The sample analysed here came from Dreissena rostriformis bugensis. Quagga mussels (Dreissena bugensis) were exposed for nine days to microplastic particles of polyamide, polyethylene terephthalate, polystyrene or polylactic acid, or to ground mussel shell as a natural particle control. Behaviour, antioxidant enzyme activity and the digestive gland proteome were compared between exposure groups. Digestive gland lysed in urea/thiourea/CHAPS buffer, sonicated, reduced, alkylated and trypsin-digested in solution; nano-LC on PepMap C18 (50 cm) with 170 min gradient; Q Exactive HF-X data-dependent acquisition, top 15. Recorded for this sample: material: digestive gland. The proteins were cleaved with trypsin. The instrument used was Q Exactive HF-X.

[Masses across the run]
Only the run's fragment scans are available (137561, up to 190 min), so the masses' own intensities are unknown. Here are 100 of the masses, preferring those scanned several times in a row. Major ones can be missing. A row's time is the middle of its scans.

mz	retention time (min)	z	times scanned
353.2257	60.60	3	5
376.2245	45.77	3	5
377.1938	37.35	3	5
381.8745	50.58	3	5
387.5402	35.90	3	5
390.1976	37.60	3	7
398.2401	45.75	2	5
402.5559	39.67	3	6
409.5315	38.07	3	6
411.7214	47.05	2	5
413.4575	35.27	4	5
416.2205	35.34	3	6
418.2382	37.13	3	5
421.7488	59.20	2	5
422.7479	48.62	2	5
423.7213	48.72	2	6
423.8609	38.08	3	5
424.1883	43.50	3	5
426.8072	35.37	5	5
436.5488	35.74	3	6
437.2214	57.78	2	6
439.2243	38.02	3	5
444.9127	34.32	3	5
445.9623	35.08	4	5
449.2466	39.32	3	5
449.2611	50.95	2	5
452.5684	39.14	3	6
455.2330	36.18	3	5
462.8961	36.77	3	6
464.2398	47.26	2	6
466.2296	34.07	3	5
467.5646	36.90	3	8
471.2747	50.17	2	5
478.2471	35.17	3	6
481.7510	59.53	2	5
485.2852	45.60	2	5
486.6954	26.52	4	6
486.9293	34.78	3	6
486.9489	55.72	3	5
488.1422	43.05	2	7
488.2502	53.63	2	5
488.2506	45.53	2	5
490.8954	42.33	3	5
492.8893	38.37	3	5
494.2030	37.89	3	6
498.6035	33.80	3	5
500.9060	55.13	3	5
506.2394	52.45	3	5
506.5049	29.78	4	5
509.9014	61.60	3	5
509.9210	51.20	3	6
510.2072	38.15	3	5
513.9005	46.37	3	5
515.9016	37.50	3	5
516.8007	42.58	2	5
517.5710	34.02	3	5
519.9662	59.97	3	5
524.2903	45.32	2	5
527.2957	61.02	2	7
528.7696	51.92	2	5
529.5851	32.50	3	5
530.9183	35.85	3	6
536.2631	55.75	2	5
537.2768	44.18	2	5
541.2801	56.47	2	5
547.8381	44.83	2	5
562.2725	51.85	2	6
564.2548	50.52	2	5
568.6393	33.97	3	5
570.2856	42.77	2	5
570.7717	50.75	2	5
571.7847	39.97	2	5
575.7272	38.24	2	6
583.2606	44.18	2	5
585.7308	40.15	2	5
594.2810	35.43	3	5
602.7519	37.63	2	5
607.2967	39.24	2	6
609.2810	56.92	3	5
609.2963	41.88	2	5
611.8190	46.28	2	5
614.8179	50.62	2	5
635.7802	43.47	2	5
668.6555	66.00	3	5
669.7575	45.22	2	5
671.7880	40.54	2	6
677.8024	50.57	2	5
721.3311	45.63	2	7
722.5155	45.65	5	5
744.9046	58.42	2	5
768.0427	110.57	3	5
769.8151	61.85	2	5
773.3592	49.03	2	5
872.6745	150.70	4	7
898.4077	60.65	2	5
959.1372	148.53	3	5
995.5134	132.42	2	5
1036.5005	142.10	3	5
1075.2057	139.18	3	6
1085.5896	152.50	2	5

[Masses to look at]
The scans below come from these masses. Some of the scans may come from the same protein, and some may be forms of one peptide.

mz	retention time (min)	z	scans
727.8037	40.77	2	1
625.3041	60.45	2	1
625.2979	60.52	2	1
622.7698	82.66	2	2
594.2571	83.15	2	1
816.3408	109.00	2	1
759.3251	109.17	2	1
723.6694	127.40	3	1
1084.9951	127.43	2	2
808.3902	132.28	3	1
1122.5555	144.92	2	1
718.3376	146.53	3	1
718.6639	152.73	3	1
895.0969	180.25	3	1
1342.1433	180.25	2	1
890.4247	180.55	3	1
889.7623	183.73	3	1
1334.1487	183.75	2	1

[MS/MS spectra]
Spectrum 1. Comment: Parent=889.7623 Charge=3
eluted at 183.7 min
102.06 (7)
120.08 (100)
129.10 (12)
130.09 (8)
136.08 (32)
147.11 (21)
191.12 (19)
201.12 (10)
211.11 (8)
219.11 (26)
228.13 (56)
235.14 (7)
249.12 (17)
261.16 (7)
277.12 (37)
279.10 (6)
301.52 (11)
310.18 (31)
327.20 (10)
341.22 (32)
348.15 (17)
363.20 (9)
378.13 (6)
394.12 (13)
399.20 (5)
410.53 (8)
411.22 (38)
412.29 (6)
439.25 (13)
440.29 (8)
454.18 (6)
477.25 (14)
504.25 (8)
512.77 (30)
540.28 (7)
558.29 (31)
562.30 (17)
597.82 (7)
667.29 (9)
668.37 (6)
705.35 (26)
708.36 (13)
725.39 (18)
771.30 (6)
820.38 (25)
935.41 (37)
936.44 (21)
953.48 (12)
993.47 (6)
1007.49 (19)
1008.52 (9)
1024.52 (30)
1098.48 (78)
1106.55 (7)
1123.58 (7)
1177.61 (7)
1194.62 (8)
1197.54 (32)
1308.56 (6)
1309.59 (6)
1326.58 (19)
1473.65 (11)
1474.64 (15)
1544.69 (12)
Sequence: unknown

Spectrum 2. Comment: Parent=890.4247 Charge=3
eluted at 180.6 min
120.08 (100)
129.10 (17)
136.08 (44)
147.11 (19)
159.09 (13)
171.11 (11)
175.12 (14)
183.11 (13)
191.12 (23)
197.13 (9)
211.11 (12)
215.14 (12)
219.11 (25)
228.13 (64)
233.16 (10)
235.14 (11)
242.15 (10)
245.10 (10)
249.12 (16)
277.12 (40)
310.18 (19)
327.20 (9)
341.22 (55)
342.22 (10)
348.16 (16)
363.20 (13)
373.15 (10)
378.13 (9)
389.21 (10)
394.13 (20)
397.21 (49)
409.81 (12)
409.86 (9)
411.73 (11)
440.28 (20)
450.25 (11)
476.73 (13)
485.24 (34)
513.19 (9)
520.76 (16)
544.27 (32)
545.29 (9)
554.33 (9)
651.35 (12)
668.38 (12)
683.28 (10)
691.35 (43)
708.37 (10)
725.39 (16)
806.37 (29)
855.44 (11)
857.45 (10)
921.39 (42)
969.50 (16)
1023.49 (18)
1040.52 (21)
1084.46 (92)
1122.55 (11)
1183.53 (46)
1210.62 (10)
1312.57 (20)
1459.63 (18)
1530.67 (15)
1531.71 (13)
Sequence: INLVNNGPM[Oxidation]AVAFEVYDDFFSYK (0.99)
Source protein: Dipeptidyl peptidase 1 (DPMN_120443, A0A9D4JS42, Dreissena polymorpha)
Assignments:
147.11,y1
310.18,y2
397.21,y3
544.27,y4
691.35,y5
806.37,y6
921.39,y7
1084.46,y8
1183.53,y9
1312.57,y10
1459.63,y11
1530.67,y12
228.13,b2
341.22,b3
440.28,b4
554.33,b5
668.38,b6
725.39,b7
969.50,b9
1040.52,b10
1210.62,b12
129.10,y1-18
211.11,b2-17
651.35,b6-17
708.37,b7-17
1023.49,b10-17
1122.55,b11-17
171.11,int AV
191.12,int AF-28
219.11,int AF
242.15,int AVA
245.10,int PM[Oxidation]
249.12,int FE-28
277.12,int FE
327.20,int NLV
348.16,int AFE
373.15,int GPM[Oxidation]A
378.13,int DDF
394.13,int YDD
120.08,imm(F)
136.08,imm(Y)

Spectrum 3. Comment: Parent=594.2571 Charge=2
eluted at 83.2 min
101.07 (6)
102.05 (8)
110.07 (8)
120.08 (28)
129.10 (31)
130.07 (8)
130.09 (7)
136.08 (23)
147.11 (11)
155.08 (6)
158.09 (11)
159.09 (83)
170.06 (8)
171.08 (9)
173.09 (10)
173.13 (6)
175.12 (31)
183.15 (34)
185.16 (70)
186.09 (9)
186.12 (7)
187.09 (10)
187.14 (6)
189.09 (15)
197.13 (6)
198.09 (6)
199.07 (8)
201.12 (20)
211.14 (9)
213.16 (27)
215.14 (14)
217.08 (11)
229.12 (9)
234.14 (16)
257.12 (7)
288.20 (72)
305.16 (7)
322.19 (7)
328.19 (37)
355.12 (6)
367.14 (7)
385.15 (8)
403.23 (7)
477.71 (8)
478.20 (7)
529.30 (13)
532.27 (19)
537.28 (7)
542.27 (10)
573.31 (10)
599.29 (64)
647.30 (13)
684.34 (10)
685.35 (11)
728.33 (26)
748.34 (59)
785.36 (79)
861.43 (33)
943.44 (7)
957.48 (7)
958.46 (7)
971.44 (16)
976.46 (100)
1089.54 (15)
Sequence: ESWGEGGYFR (0.99)
Source protein: Dipeptidyl peptidase 1 (DPMN_120443, A0A9D4JS42, Dreissena polymorpha)
Assignments:
175.12,y1
322.19,y2
542.27,y4
599.29,y5
728.33,y6
785.36,y7
971.44,y8
217.08,b2
158.09,y1-17
305.16,y2-17
477.71,y8-17^2
199.07,b2-18
385.15,b3-18
102.05,a1
189.09,a2
120.08,imm(F)
136.08,imm(Y)
159.09,imm(W)

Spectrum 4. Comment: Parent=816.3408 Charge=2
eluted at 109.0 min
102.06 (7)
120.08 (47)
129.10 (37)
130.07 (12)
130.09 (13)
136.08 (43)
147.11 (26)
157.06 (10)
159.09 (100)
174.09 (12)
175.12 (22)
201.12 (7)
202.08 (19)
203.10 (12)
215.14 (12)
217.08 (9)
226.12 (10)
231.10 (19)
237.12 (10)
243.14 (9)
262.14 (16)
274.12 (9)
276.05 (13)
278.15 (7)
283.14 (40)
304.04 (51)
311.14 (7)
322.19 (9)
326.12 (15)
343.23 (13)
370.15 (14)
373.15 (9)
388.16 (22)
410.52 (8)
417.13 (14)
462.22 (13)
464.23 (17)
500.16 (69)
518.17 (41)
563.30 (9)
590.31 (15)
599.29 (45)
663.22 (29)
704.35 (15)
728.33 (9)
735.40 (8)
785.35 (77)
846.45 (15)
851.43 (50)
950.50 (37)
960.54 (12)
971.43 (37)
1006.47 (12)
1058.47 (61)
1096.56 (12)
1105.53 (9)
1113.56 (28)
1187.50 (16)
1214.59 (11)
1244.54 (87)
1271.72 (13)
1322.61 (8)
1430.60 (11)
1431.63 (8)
Compared with scan 3, the neutral mass is about 444.17 Da heavier. Shared peaks include scan 3's y1, y2, y5, y6, y7 and y8.
Sequence: NSWGESWGEGGYFR (0.90)
Source protein: Dipeptidyl peptidase 1 (DPMN_120443, A0A9D4JS42, Dreissena polymorpha)
Assignments:
175.12,y1
322.19,y2
599.29,y5
728.33,y6
785.35,y7
971.43,y8
1058.47,y9
1187.50,y10
1244.54,y11
1430.60,y12
202.08,b2
388.16,b3
370.15,b3-18
174.09,a2
217.08,int ES
274.12,int SW
283.14,int YF-28
311.14,int YF
373.15,int WGE
102.06,imm(E)
120.08,imm(F)
136.08,imm(Y)
159.09,imm(W)

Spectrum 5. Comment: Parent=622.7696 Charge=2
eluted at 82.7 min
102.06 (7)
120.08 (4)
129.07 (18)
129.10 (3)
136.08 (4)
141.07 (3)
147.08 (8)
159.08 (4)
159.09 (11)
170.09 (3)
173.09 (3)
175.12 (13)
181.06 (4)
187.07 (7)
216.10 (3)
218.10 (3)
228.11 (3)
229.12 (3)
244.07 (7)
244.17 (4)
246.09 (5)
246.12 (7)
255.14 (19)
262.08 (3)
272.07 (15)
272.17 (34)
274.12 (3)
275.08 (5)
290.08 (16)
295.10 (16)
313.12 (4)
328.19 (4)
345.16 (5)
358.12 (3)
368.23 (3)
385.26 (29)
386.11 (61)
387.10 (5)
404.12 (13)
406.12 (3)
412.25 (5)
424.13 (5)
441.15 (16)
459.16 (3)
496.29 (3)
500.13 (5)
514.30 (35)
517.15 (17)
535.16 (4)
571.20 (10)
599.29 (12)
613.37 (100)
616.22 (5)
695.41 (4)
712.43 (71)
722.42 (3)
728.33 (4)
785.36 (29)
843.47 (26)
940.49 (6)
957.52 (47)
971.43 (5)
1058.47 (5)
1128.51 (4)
Compared with scan 3, this peptide measures about 57.02 Da heavier. Recurring here: scan 3's y1, y5, y7 and y8.
Sequence: GESWGEGGYFR (0.85)
Source protein: Dipeptidyl peptidase 1 (DPMN_120443, A0A9D4JS42, Dreissena polymorpha)
Assignments:
175.12,y1
599.29,y5
785.36,y7
971.43,y8
1058.47,y9
187.07,b2
159.08,a2
102.06,imm(E)
120.08,imm(F)
136.08,imm(Y)
159.09,imm(W)

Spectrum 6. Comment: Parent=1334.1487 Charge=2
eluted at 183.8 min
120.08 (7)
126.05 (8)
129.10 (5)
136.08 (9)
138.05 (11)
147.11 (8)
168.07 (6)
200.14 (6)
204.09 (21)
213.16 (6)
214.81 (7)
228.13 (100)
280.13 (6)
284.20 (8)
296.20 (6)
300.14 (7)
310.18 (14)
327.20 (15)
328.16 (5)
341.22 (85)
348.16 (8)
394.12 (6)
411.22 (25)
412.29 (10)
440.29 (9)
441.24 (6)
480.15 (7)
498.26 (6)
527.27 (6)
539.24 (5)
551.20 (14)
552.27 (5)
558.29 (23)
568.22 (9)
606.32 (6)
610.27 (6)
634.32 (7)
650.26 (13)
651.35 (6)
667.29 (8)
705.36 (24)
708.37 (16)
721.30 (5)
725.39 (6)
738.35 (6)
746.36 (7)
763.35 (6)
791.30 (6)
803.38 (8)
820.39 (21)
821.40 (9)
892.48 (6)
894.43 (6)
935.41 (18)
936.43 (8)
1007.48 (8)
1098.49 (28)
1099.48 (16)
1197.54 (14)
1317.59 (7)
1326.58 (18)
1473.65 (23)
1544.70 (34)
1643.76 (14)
Sequence: no peptide assigned

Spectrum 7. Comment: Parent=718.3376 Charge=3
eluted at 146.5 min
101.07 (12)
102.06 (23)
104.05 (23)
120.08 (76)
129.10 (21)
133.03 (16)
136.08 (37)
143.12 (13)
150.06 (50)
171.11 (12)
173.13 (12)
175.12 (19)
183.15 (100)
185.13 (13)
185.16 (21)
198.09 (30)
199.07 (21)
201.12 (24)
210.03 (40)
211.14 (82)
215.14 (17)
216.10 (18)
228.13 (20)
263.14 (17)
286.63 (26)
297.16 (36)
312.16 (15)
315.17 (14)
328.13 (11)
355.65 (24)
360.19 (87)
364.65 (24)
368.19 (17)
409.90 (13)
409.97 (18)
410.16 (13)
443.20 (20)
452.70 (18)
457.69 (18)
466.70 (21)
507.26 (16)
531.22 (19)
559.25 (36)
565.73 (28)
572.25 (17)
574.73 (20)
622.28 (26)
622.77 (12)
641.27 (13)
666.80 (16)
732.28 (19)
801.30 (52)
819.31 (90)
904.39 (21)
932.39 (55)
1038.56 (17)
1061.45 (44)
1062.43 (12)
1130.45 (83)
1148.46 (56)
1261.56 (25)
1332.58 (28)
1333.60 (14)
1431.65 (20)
Sequence: RGNDEC[Carbamidomethyl]SIESIAVQSFPIM (0.99)
Source protein: Dipeptidyl peptidase 1 (DPMN_120443, A0A9D4JS42, Dreissena polymorpha)
Assignments:
150.06,y1
263.14,y2
360.19,y3
507.26,y4
443.20,b4
572.25,b5
286.63,b5^2
732.28,b6
819.31,b7
410.16,b7^2
932.39,b8
466.70,b8^2
1061.45,b9
531.22,b9^2
1148.46,b10
574.73,b10^2
1261.56,b11
1332.58,b12
666.80,b12^2
1431.65,b13
801.30,b7-18
457.69,b8-18^2
1130.45,b10-18
565.73,b10-18^2
622.28,b11-18^2
622.77,b11-17^2
143.12,int AV-28
171.11,int AV
173.13,int SI-28
183.15,int PI-28
185.13,int IA
198.09,int QS-18
201.12,int SI
211.14,int PI
216.10,int QS
228.13,int VQ
297.16,int VQS-18
315.17,int VQS
101.07,imm(Q)
102.06,imm(E)
104.05,imm(M)
120.08,imm(F)

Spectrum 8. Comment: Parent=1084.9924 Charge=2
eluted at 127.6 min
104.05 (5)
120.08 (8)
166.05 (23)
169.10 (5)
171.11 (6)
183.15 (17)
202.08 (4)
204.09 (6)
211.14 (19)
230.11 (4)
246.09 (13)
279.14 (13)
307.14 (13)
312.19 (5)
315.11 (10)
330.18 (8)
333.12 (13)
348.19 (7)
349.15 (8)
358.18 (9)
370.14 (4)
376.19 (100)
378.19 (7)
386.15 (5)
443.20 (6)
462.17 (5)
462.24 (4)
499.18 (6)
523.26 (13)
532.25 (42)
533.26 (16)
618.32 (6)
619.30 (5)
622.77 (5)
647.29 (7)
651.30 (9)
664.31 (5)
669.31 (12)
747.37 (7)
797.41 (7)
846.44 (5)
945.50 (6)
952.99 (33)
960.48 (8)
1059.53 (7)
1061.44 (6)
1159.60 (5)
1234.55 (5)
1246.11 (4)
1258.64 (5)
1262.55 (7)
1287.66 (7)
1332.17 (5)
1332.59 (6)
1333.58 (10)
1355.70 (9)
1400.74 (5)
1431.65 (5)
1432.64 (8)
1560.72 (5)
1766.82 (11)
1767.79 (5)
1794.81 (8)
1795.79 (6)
Relative to scan 7, the neutral mass is about 15.98 Da heavier. Recurring here: that scan's b4, b9, b12 and b13.
Sequence: RGNDEC[Carbamidomethyl]SIESIAVQSFPIM[Oxidation] (0.90)
Source protein: Dipeptidyl peptidase 1 (DPMN_120443, A0A9D4JS42, Dreissena polymorpha)
Assignments:
166.05,y1
279.14,y2
376.19,y3
523.26,y4
443.20,b4
1061.44,b9
1332.59,b12
1431.65,b13
312.19,y3-64
622.77,b11-17^2
462.24,int VQSF
104.05,imm(M)
120.08,imm(F)

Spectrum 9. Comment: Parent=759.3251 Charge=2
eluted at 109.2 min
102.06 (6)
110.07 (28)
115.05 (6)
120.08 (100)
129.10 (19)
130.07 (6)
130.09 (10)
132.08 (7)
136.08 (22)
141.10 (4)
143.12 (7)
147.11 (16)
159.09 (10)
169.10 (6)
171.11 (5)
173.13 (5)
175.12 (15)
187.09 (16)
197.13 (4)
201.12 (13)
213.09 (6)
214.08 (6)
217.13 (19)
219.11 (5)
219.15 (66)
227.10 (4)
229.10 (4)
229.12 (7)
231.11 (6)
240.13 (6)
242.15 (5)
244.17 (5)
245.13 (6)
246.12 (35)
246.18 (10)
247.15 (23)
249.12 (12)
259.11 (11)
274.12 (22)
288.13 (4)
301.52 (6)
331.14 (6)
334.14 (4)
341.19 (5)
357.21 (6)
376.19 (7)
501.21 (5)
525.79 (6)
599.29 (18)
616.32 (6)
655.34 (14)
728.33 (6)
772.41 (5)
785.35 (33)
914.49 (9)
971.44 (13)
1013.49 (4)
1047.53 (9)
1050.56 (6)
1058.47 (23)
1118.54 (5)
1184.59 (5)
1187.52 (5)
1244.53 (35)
Against scan 4, this peptide measures about 114.03 Da lighter. Shared peaks include scan 4's y1, y5, y6, y7, y8, y9, y10 and y11.
Sequence: SWGESWGEGGYFR (0.99)
Source protein: Dipeptidyl peptidase 1 (DPMN_120443, A0A9D4JS42, Dreissena polymorpha)
Assignments:
175.12,y1
599.29,y5
728.33,y6
785.35,y7
971.44,y8
1058.47,y9
1187.52,y10
1244.53,y11
274.12,b2
331.14,b3
246.12,a2
115.05,int GG
102.06,imm(E)
120.08,imm(F)
136.08,imm(Y)
159.09,imm(W)

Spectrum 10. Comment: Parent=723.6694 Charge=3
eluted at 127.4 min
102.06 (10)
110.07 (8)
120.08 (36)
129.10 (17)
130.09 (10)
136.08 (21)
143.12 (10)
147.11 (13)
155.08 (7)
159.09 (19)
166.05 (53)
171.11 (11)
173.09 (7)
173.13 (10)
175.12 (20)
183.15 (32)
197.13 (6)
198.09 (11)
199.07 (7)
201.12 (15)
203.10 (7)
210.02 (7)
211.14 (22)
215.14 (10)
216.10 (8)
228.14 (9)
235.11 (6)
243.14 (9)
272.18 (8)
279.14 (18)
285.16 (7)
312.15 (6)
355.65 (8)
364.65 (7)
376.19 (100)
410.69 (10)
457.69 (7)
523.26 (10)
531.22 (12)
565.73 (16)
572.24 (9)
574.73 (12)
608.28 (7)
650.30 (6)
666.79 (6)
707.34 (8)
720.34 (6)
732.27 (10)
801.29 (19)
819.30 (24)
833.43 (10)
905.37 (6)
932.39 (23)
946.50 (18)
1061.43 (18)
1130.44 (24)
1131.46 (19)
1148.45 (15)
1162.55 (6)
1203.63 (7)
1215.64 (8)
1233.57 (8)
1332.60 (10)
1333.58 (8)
Same neutral mass as scan 8, at another charge and at about the same time. Recurring here: that scan's b9, b12, y1, y2, y3 and y4.
Sequence: RGNDEC[Carbamidomethyl]SIESIAVQSFPIM[Oxidation] (0.99)
Source protein: Dipeptidyl peptidase 1 (DPMN_120443, A0A9D4JS42, Dreissena polymorpha)
Assignments:
166.05,y1
279.14,y2
376.19,y3
523.26,y4
572.24,b5
732.27,b6
819.30,b7
932.39,b8
1061.43,b9
531.22,b9^2
1148.45,b10
574.73,b10^2
1332.60,b12
666.79,b12^2
215.14,y2-64
720.34,y6-18
801.29,b7-18
457.69,b8-18^2
1130.44,b10-18
565.73,b10-18^2
143.12,int AV-28
171.11,int AV
173.13,int SI-28
183.15,int PI-28
198.09,int QS-18
201.12,int SI
211.14,int PI
216.10,int QS
228.14,int VQ
235.11,int SF
102.06,imm(E)
120.08,imm(F)

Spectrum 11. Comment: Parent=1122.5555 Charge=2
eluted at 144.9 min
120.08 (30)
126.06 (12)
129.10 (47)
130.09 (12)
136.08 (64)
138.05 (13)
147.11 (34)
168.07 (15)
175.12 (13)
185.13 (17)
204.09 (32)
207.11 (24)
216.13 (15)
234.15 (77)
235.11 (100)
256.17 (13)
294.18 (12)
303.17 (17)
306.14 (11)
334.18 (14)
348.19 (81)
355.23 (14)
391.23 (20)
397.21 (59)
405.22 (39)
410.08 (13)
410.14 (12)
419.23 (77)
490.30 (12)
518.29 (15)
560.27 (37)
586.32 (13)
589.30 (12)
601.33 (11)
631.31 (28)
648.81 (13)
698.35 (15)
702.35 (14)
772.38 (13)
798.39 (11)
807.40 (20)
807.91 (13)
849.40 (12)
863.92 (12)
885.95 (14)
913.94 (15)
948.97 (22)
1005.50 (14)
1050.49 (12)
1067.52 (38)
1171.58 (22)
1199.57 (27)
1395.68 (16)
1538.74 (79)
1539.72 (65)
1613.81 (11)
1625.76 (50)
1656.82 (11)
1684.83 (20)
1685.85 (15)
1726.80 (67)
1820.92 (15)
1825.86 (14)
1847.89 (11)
Sequence: no reliable match

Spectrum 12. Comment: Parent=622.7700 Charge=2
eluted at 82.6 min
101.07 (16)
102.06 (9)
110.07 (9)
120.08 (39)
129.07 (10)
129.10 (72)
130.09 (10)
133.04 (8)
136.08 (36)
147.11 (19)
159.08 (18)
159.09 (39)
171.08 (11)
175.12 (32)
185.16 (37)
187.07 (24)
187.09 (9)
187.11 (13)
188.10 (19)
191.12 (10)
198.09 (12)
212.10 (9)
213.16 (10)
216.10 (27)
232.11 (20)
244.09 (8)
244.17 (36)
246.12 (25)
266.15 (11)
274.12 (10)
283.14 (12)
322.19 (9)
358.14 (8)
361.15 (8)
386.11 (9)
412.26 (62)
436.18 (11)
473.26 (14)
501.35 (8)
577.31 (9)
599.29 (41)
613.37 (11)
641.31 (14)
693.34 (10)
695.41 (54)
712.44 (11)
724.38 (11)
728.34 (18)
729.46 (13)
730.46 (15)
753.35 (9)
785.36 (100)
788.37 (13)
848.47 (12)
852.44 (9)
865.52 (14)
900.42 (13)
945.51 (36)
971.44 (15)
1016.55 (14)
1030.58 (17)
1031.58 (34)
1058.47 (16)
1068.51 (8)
Same precursor as scan 5 and at about the same time. Recurring here: scan 5's b2, y1, y5, y7, y8 and y9.
Sequence: GESWGEGGYFR (0.99)
Source protein: Dipeptidyl peptidase 1 (DPMN_120443, A0A9D4JS42, Dreissena polymorpha)
Assignments:
175.12,y1
322.19,y2
599.29,y5
728.34,y6
785.36,y7
971.44,y8
1058.47,y9
187.07,b2
159.08,a2
244.09,int GEG
102.06,imm(E)
120.08,imm(F)
136.08,imm(Y)
159.09,imm(W)

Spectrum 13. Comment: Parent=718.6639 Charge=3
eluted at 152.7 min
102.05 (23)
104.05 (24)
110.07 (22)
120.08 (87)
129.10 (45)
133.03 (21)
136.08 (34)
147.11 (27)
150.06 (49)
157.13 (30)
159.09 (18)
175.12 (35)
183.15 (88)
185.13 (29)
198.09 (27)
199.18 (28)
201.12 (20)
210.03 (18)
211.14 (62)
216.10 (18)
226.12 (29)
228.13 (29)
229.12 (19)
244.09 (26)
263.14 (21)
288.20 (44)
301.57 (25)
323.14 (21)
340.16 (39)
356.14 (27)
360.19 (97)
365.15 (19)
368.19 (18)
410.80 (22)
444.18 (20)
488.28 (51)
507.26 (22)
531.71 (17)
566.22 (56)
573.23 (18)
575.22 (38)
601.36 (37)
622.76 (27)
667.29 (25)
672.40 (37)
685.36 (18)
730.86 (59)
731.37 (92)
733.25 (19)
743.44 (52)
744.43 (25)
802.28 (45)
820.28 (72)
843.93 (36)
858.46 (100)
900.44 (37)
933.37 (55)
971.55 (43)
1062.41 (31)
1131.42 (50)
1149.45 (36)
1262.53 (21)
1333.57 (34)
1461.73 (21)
Against scan 7, the neutral mass is about 0.98 Da heavier. The peaks in common include that scan's y1, y2, y3 and y4. Moved by the same mass: scan 7's b4 to 444.18, b5 to 573.23, b6 to 733.25, b7 to 820.28, b8 to 933.37.
Sequence: RGN[Deamidated]DEC[Carbamidomethyl]SIESIAVQSFPIM (0.95)
Source protein: Dipeptidyl peptidase 1 (DPMN_120443, A0A9D4JS42, Dreissena polymorpha)
Assignments:
150.06,y1
263.14,y2
360.19,y3
507.26,y4
444.18,b4
573.23,b5
733.25,b6
820.28,b7
933.37,b8
1062.41,b9
531.71,b9^2
1149.45,b10
575.22,b10^2
1262.53,b11
1333.57,b12
667.29,b12^2
802.28,b7-18
1131.42,b10-18
566.22,b10-18^2
622.76,b11-18^2
102.05,imm(E)
104.05,imm(M)
120.08,imm(F)

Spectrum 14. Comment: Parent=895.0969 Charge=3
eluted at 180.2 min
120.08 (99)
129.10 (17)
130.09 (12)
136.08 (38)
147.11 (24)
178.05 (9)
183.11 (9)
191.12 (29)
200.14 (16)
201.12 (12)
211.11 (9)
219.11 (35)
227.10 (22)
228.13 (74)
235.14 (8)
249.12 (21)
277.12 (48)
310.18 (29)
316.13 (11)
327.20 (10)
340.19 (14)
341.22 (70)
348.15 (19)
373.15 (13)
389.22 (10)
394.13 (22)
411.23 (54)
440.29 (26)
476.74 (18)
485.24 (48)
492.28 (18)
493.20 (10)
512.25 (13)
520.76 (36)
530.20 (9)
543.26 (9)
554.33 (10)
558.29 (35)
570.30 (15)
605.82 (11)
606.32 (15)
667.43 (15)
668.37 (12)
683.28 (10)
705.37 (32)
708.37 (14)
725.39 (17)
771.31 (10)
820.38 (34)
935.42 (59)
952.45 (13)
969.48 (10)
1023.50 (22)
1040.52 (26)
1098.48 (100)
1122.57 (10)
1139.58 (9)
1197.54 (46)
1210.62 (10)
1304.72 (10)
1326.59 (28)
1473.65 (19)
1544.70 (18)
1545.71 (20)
Sequence: no confident match

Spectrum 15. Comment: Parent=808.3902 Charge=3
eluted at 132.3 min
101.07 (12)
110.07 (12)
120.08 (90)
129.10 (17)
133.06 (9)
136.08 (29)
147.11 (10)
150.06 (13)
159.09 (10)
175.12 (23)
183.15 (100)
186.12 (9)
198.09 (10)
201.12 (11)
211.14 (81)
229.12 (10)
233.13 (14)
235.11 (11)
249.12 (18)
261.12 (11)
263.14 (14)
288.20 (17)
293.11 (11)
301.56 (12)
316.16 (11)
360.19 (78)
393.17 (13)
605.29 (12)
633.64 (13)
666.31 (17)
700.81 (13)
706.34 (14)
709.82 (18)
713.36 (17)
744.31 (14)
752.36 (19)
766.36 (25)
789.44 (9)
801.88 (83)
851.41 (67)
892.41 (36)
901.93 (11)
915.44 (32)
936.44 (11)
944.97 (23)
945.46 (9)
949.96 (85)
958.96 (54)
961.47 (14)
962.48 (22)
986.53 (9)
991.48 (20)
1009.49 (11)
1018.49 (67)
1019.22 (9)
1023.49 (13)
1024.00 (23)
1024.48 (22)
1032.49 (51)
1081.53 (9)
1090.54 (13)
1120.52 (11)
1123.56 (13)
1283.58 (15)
Compared with scan 13, the neutral mass is about 269.18 Da heavier. The peaks in common include that scan's y1, y2 and y3. Moved by the same mass, divided by the ion's charge: scan 13's b4 to 713.36 (b6 here), b9^2 to 666.31 (b11^2 here), b10^2 to 709.82 (b12^2 here), b12^2 to 801.88 (b14^2 here).
Sequence: IRRGN[Deamidated]DEC[Carbamidomethyl]SIESIAVQSFPIM (0.95)
Source protein: Dipeptidyl peptidase 1 (DPMN_120443, A0A9D4JS42, Dreissena polymorpha)
Assignments:
150.06,y1
263.14,y2
360.19,y3
713.36,b6
666.31,b11^2
709.82,b12^2
766.36,b13^2
801.88,b14^2
851.41,b15^2
915.44,b16^2
958.96,b17^2
1032.49,b18^2
700.81,b12-18^2
949.96,b17-18^2
1023.49,b18-18^2
183.15,int PI-28
201.12,int SI
211.14,int PI
235.11,int SF
101.07,imm(Q)
120.08,imm(F)
1024.00,b18-18^2 iso1

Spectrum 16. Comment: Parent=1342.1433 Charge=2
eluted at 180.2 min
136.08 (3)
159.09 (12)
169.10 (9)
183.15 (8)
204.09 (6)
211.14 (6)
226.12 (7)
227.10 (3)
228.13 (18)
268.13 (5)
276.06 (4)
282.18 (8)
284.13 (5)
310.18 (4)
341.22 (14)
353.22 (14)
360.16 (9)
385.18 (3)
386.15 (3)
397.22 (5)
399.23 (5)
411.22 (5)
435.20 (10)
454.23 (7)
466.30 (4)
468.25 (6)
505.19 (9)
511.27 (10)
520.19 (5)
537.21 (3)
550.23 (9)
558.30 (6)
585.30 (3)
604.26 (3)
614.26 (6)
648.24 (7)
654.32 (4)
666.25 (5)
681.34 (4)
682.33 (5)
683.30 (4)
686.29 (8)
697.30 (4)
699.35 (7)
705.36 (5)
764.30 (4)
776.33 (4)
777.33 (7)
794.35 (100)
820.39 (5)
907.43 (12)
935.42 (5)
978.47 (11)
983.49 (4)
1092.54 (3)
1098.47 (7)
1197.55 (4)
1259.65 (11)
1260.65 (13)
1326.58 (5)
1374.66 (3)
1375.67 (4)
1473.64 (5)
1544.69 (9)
Sequence: no peptide assigned

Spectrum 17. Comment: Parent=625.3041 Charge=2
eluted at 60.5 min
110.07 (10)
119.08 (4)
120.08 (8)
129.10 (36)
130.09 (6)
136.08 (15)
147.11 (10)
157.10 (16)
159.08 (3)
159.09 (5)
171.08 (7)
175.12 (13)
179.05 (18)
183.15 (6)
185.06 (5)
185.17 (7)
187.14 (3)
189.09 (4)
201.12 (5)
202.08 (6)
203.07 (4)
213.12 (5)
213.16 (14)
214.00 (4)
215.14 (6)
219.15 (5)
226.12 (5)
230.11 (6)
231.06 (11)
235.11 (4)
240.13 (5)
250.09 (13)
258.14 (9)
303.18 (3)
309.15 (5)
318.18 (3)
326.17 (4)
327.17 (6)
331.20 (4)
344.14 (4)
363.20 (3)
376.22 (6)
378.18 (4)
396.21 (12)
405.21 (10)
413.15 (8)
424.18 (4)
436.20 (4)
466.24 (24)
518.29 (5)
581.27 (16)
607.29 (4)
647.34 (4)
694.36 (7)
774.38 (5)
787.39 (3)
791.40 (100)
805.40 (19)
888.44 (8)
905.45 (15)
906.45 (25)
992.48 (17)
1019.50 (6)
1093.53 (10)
Sequence: DDLTGTELSGNK (0.90)
Source protein: Tryptophan synthase beta chain-like PALP domain-containing protein (DPMN_093321, A0A9D4R0S6, Dreissena polymorpha)
Assignments:
147.11,y1
318.18,y3
405.21,y4
518.29,y5
647.34,y6
805.40,y8
906.45,y9
231.06,b2
344.14,b3
129.10,y1-18
130.09,y1-17
787.39,y8-18
888.44,y9-18
203.07,a2

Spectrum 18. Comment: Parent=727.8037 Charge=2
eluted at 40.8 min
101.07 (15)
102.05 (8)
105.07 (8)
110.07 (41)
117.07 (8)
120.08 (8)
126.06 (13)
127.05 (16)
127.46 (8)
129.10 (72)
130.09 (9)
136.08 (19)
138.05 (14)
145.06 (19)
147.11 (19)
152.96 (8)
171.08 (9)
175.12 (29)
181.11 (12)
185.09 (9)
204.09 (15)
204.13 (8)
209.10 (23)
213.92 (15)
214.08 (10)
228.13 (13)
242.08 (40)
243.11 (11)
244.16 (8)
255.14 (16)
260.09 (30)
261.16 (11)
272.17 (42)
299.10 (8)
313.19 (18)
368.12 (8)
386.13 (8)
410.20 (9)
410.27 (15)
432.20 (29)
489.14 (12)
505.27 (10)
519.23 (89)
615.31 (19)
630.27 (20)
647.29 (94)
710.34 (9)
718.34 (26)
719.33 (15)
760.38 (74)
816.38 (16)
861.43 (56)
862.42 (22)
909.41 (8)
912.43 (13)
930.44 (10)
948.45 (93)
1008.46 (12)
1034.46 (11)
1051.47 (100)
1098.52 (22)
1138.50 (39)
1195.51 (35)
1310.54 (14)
Sequence: SDGSC[Carbamidomethyl]STLQSC[Carbamidomethyl]PR (0.95); alternatively SGDSC[Carbamidomethyl]STLQSC[Carbamidomethyl]PR (0.05)
Source protein: Dipeptidyl peptidase 1 (DPMN_120443, A0A9D4JS42, Dreissena polymorpha)
Assignments, taking the likeliest candidate:
175.12,y1
272.17,y2
432.20,y3
519.23,y4
647.29,y5
760.38,y6
861.43,y7
948.45,y8
260.09,b3
255.14,y2-17
630.27,y5-17
930.44,y8-18
242.08,b3-18
489.14,b5-18
117.07,int GS-28
127.05,int GS-18
145.06,int GS
101.07,imm(Q)

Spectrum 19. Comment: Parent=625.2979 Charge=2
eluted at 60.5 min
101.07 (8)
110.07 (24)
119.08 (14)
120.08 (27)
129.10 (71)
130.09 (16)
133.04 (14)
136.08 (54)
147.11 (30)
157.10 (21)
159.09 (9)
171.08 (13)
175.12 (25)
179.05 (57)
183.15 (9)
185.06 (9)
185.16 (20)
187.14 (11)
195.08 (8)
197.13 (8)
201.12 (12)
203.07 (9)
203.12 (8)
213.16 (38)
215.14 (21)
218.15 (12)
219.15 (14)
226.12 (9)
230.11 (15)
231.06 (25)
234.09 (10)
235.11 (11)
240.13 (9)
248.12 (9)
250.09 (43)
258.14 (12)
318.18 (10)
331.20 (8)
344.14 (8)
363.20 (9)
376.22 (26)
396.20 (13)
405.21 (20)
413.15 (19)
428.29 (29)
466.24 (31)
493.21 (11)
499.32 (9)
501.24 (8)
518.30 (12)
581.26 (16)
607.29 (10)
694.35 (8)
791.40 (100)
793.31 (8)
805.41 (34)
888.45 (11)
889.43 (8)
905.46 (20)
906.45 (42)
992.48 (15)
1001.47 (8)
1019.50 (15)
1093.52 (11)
Same precursor as scan 17 and at about the same time. The peaks in common include that scan's b2, b3, y1, y3, y4, y5, y8 and y9.
Sequence: DDLTGTELSGNK (0.99)
Source protein: Tryptophan synthase beta chain-like PALP domain-containing protein (DPMN_093321, A0A9D4R0S6, Dreissena polymorpha)
Assignments:
147.11,y1
318.18,y3
405.21,y4
518.30,y5
805.41,y8
906.45,y9
231.06,b2
344.14,b3
129.10,y1-18
130.09,y1-17
888.45,y9-18
889.43,y9-17
203.07,a2
Probable second peptide in the scan: GVTSNPIDYQR (2+), giving b2 157.10, y1 175.12, b3 258.14, y3 466.24, y6 791.40, y7 905.46, y8 992.48, y9 1093.52

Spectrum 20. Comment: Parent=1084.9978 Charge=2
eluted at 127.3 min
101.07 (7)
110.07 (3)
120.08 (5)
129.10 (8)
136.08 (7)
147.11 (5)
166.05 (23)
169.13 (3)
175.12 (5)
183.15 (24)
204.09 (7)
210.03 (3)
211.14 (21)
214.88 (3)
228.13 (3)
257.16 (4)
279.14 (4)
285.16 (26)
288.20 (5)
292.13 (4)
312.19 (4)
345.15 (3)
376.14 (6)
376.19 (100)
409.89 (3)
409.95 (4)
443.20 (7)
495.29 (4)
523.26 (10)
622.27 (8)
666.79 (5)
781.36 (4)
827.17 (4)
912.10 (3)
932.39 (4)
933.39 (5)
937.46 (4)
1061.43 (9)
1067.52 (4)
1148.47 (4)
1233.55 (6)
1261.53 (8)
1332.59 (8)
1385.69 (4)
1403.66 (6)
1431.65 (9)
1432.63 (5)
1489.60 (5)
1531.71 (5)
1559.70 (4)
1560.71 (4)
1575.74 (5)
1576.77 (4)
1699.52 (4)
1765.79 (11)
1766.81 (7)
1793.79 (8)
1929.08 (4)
The same neutral mass as scan 10, at another charge and at about the same time. Shared peaks include scan 10's b9, b10, b12, b12^2, y1, y2, y3 and y4.
Sequence: RGNDEC[Carbamidomethyl]SIESIAVQSFPIM[Oxidation] (0.99)
Source protein: Dipeptidyl peptidase 1 (DPMN_120443, A0A9D4JS42, Dreissena polymorpha)
Assignments:
166.05,y1
279.14,y2
376.19,y3
523.26,y4
443.20,b4
932.39,b8
1061.43,b9
1148.47,b10
1261.53,b11
1332.59,b12
666.79,b12^2
1431.65,b13
1559.70,b14
1793.79,b16
312.19,y3-64
622.27,b11-18^2
1233.55,a11
1403.66,a13
1531.71,a14
183.15,int PI-28
211.14,int PI
228.13,int VQ
101.07,imm(Q)
120.08,imm(F)
1560.71,b14 iso1

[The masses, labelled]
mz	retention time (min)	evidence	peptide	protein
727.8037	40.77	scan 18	SDGSC[Carbamidomethyl]STLQSC[Carbamidomethyl]PR	Dipeptidyl peptidase 1 (A0A9D4JS42)
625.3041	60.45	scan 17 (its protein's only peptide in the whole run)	DDLTGTELSGNK	Tryptophan synthase beta chain-like PALP domain-containing protein (A0A9D4R0S6) (rests on one peptide)
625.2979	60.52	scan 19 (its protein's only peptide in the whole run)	DDLTGTELSGNK	Tryptophan synthase beta chain-like PALP domain-containing protein (A0A9D4R0S6) (rests on one peptide)
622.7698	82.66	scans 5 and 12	GESWGEGGYFR	Dipeptidyl peptidase 1 (A0A9D4JS42)
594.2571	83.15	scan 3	ESWGEGGYFR	Dipeptidyl peptidase 1 (A0A9D4JS42)
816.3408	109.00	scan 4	NSWGESWGEGGYFR	Dipeptidyl peptidase 1 (A0A9D4JS42)
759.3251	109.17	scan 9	SWGESWGEGGYFR	Dipeptidyl peptidase 1 (A0A9D4JS42)
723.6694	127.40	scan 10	RGNDEC[Carbamidomethyl]SIESIAVQSFPIM[Oxidation]	Dipeptidyl peptidase 1 (A0A9D4JS42)
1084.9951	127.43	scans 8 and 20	RGNDEC[Carbamidomethyl]SIESIAVQSFPIM[Oxidation]	Dipeptidyl peptidase 1 (A0A9D4JS42)
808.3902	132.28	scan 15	IRRGN[Deamidated]DEC[Carbamidomethyl]SIESIAVQSFPIM	Dipeptidyl peptidase 1 (A0A9D4JS42)
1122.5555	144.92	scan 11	unlabelled	-
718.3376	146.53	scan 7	RGNDEC[Carbamidomethyl]SIESIAVQSFPIM	Dipeptidyl peptidase 1 (A0A9D4JS42)
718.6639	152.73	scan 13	RGN[Deamidated]DEC[Carbamidomethyl]SIESIAVQSFPIM	Dipeptidyl peptidase 1 (A0A9D4JS42)
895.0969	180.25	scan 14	unlabelled	-
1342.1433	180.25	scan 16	unlabelled	-
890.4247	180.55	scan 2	INLVNNGPM[Oxidation]AVAFEVYDDFFSYK	Dipeptidyl peptidase 1 (A0A9D4JS42)
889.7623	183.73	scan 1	unlabelled	-
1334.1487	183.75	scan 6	unlabelled	-

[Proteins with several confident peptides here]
- Scans 2, 3, 4, 5, 7, 8, 9, 10, 12, 13, 15, 18 and 20: 8 peptides of Dipeptidyl peptidase 1 (DPMN_120443, A0A9D4JS42, Dreissena polymorpha). These scans cover residues 329-341, 364-386 and 432-466 of its 466 residues.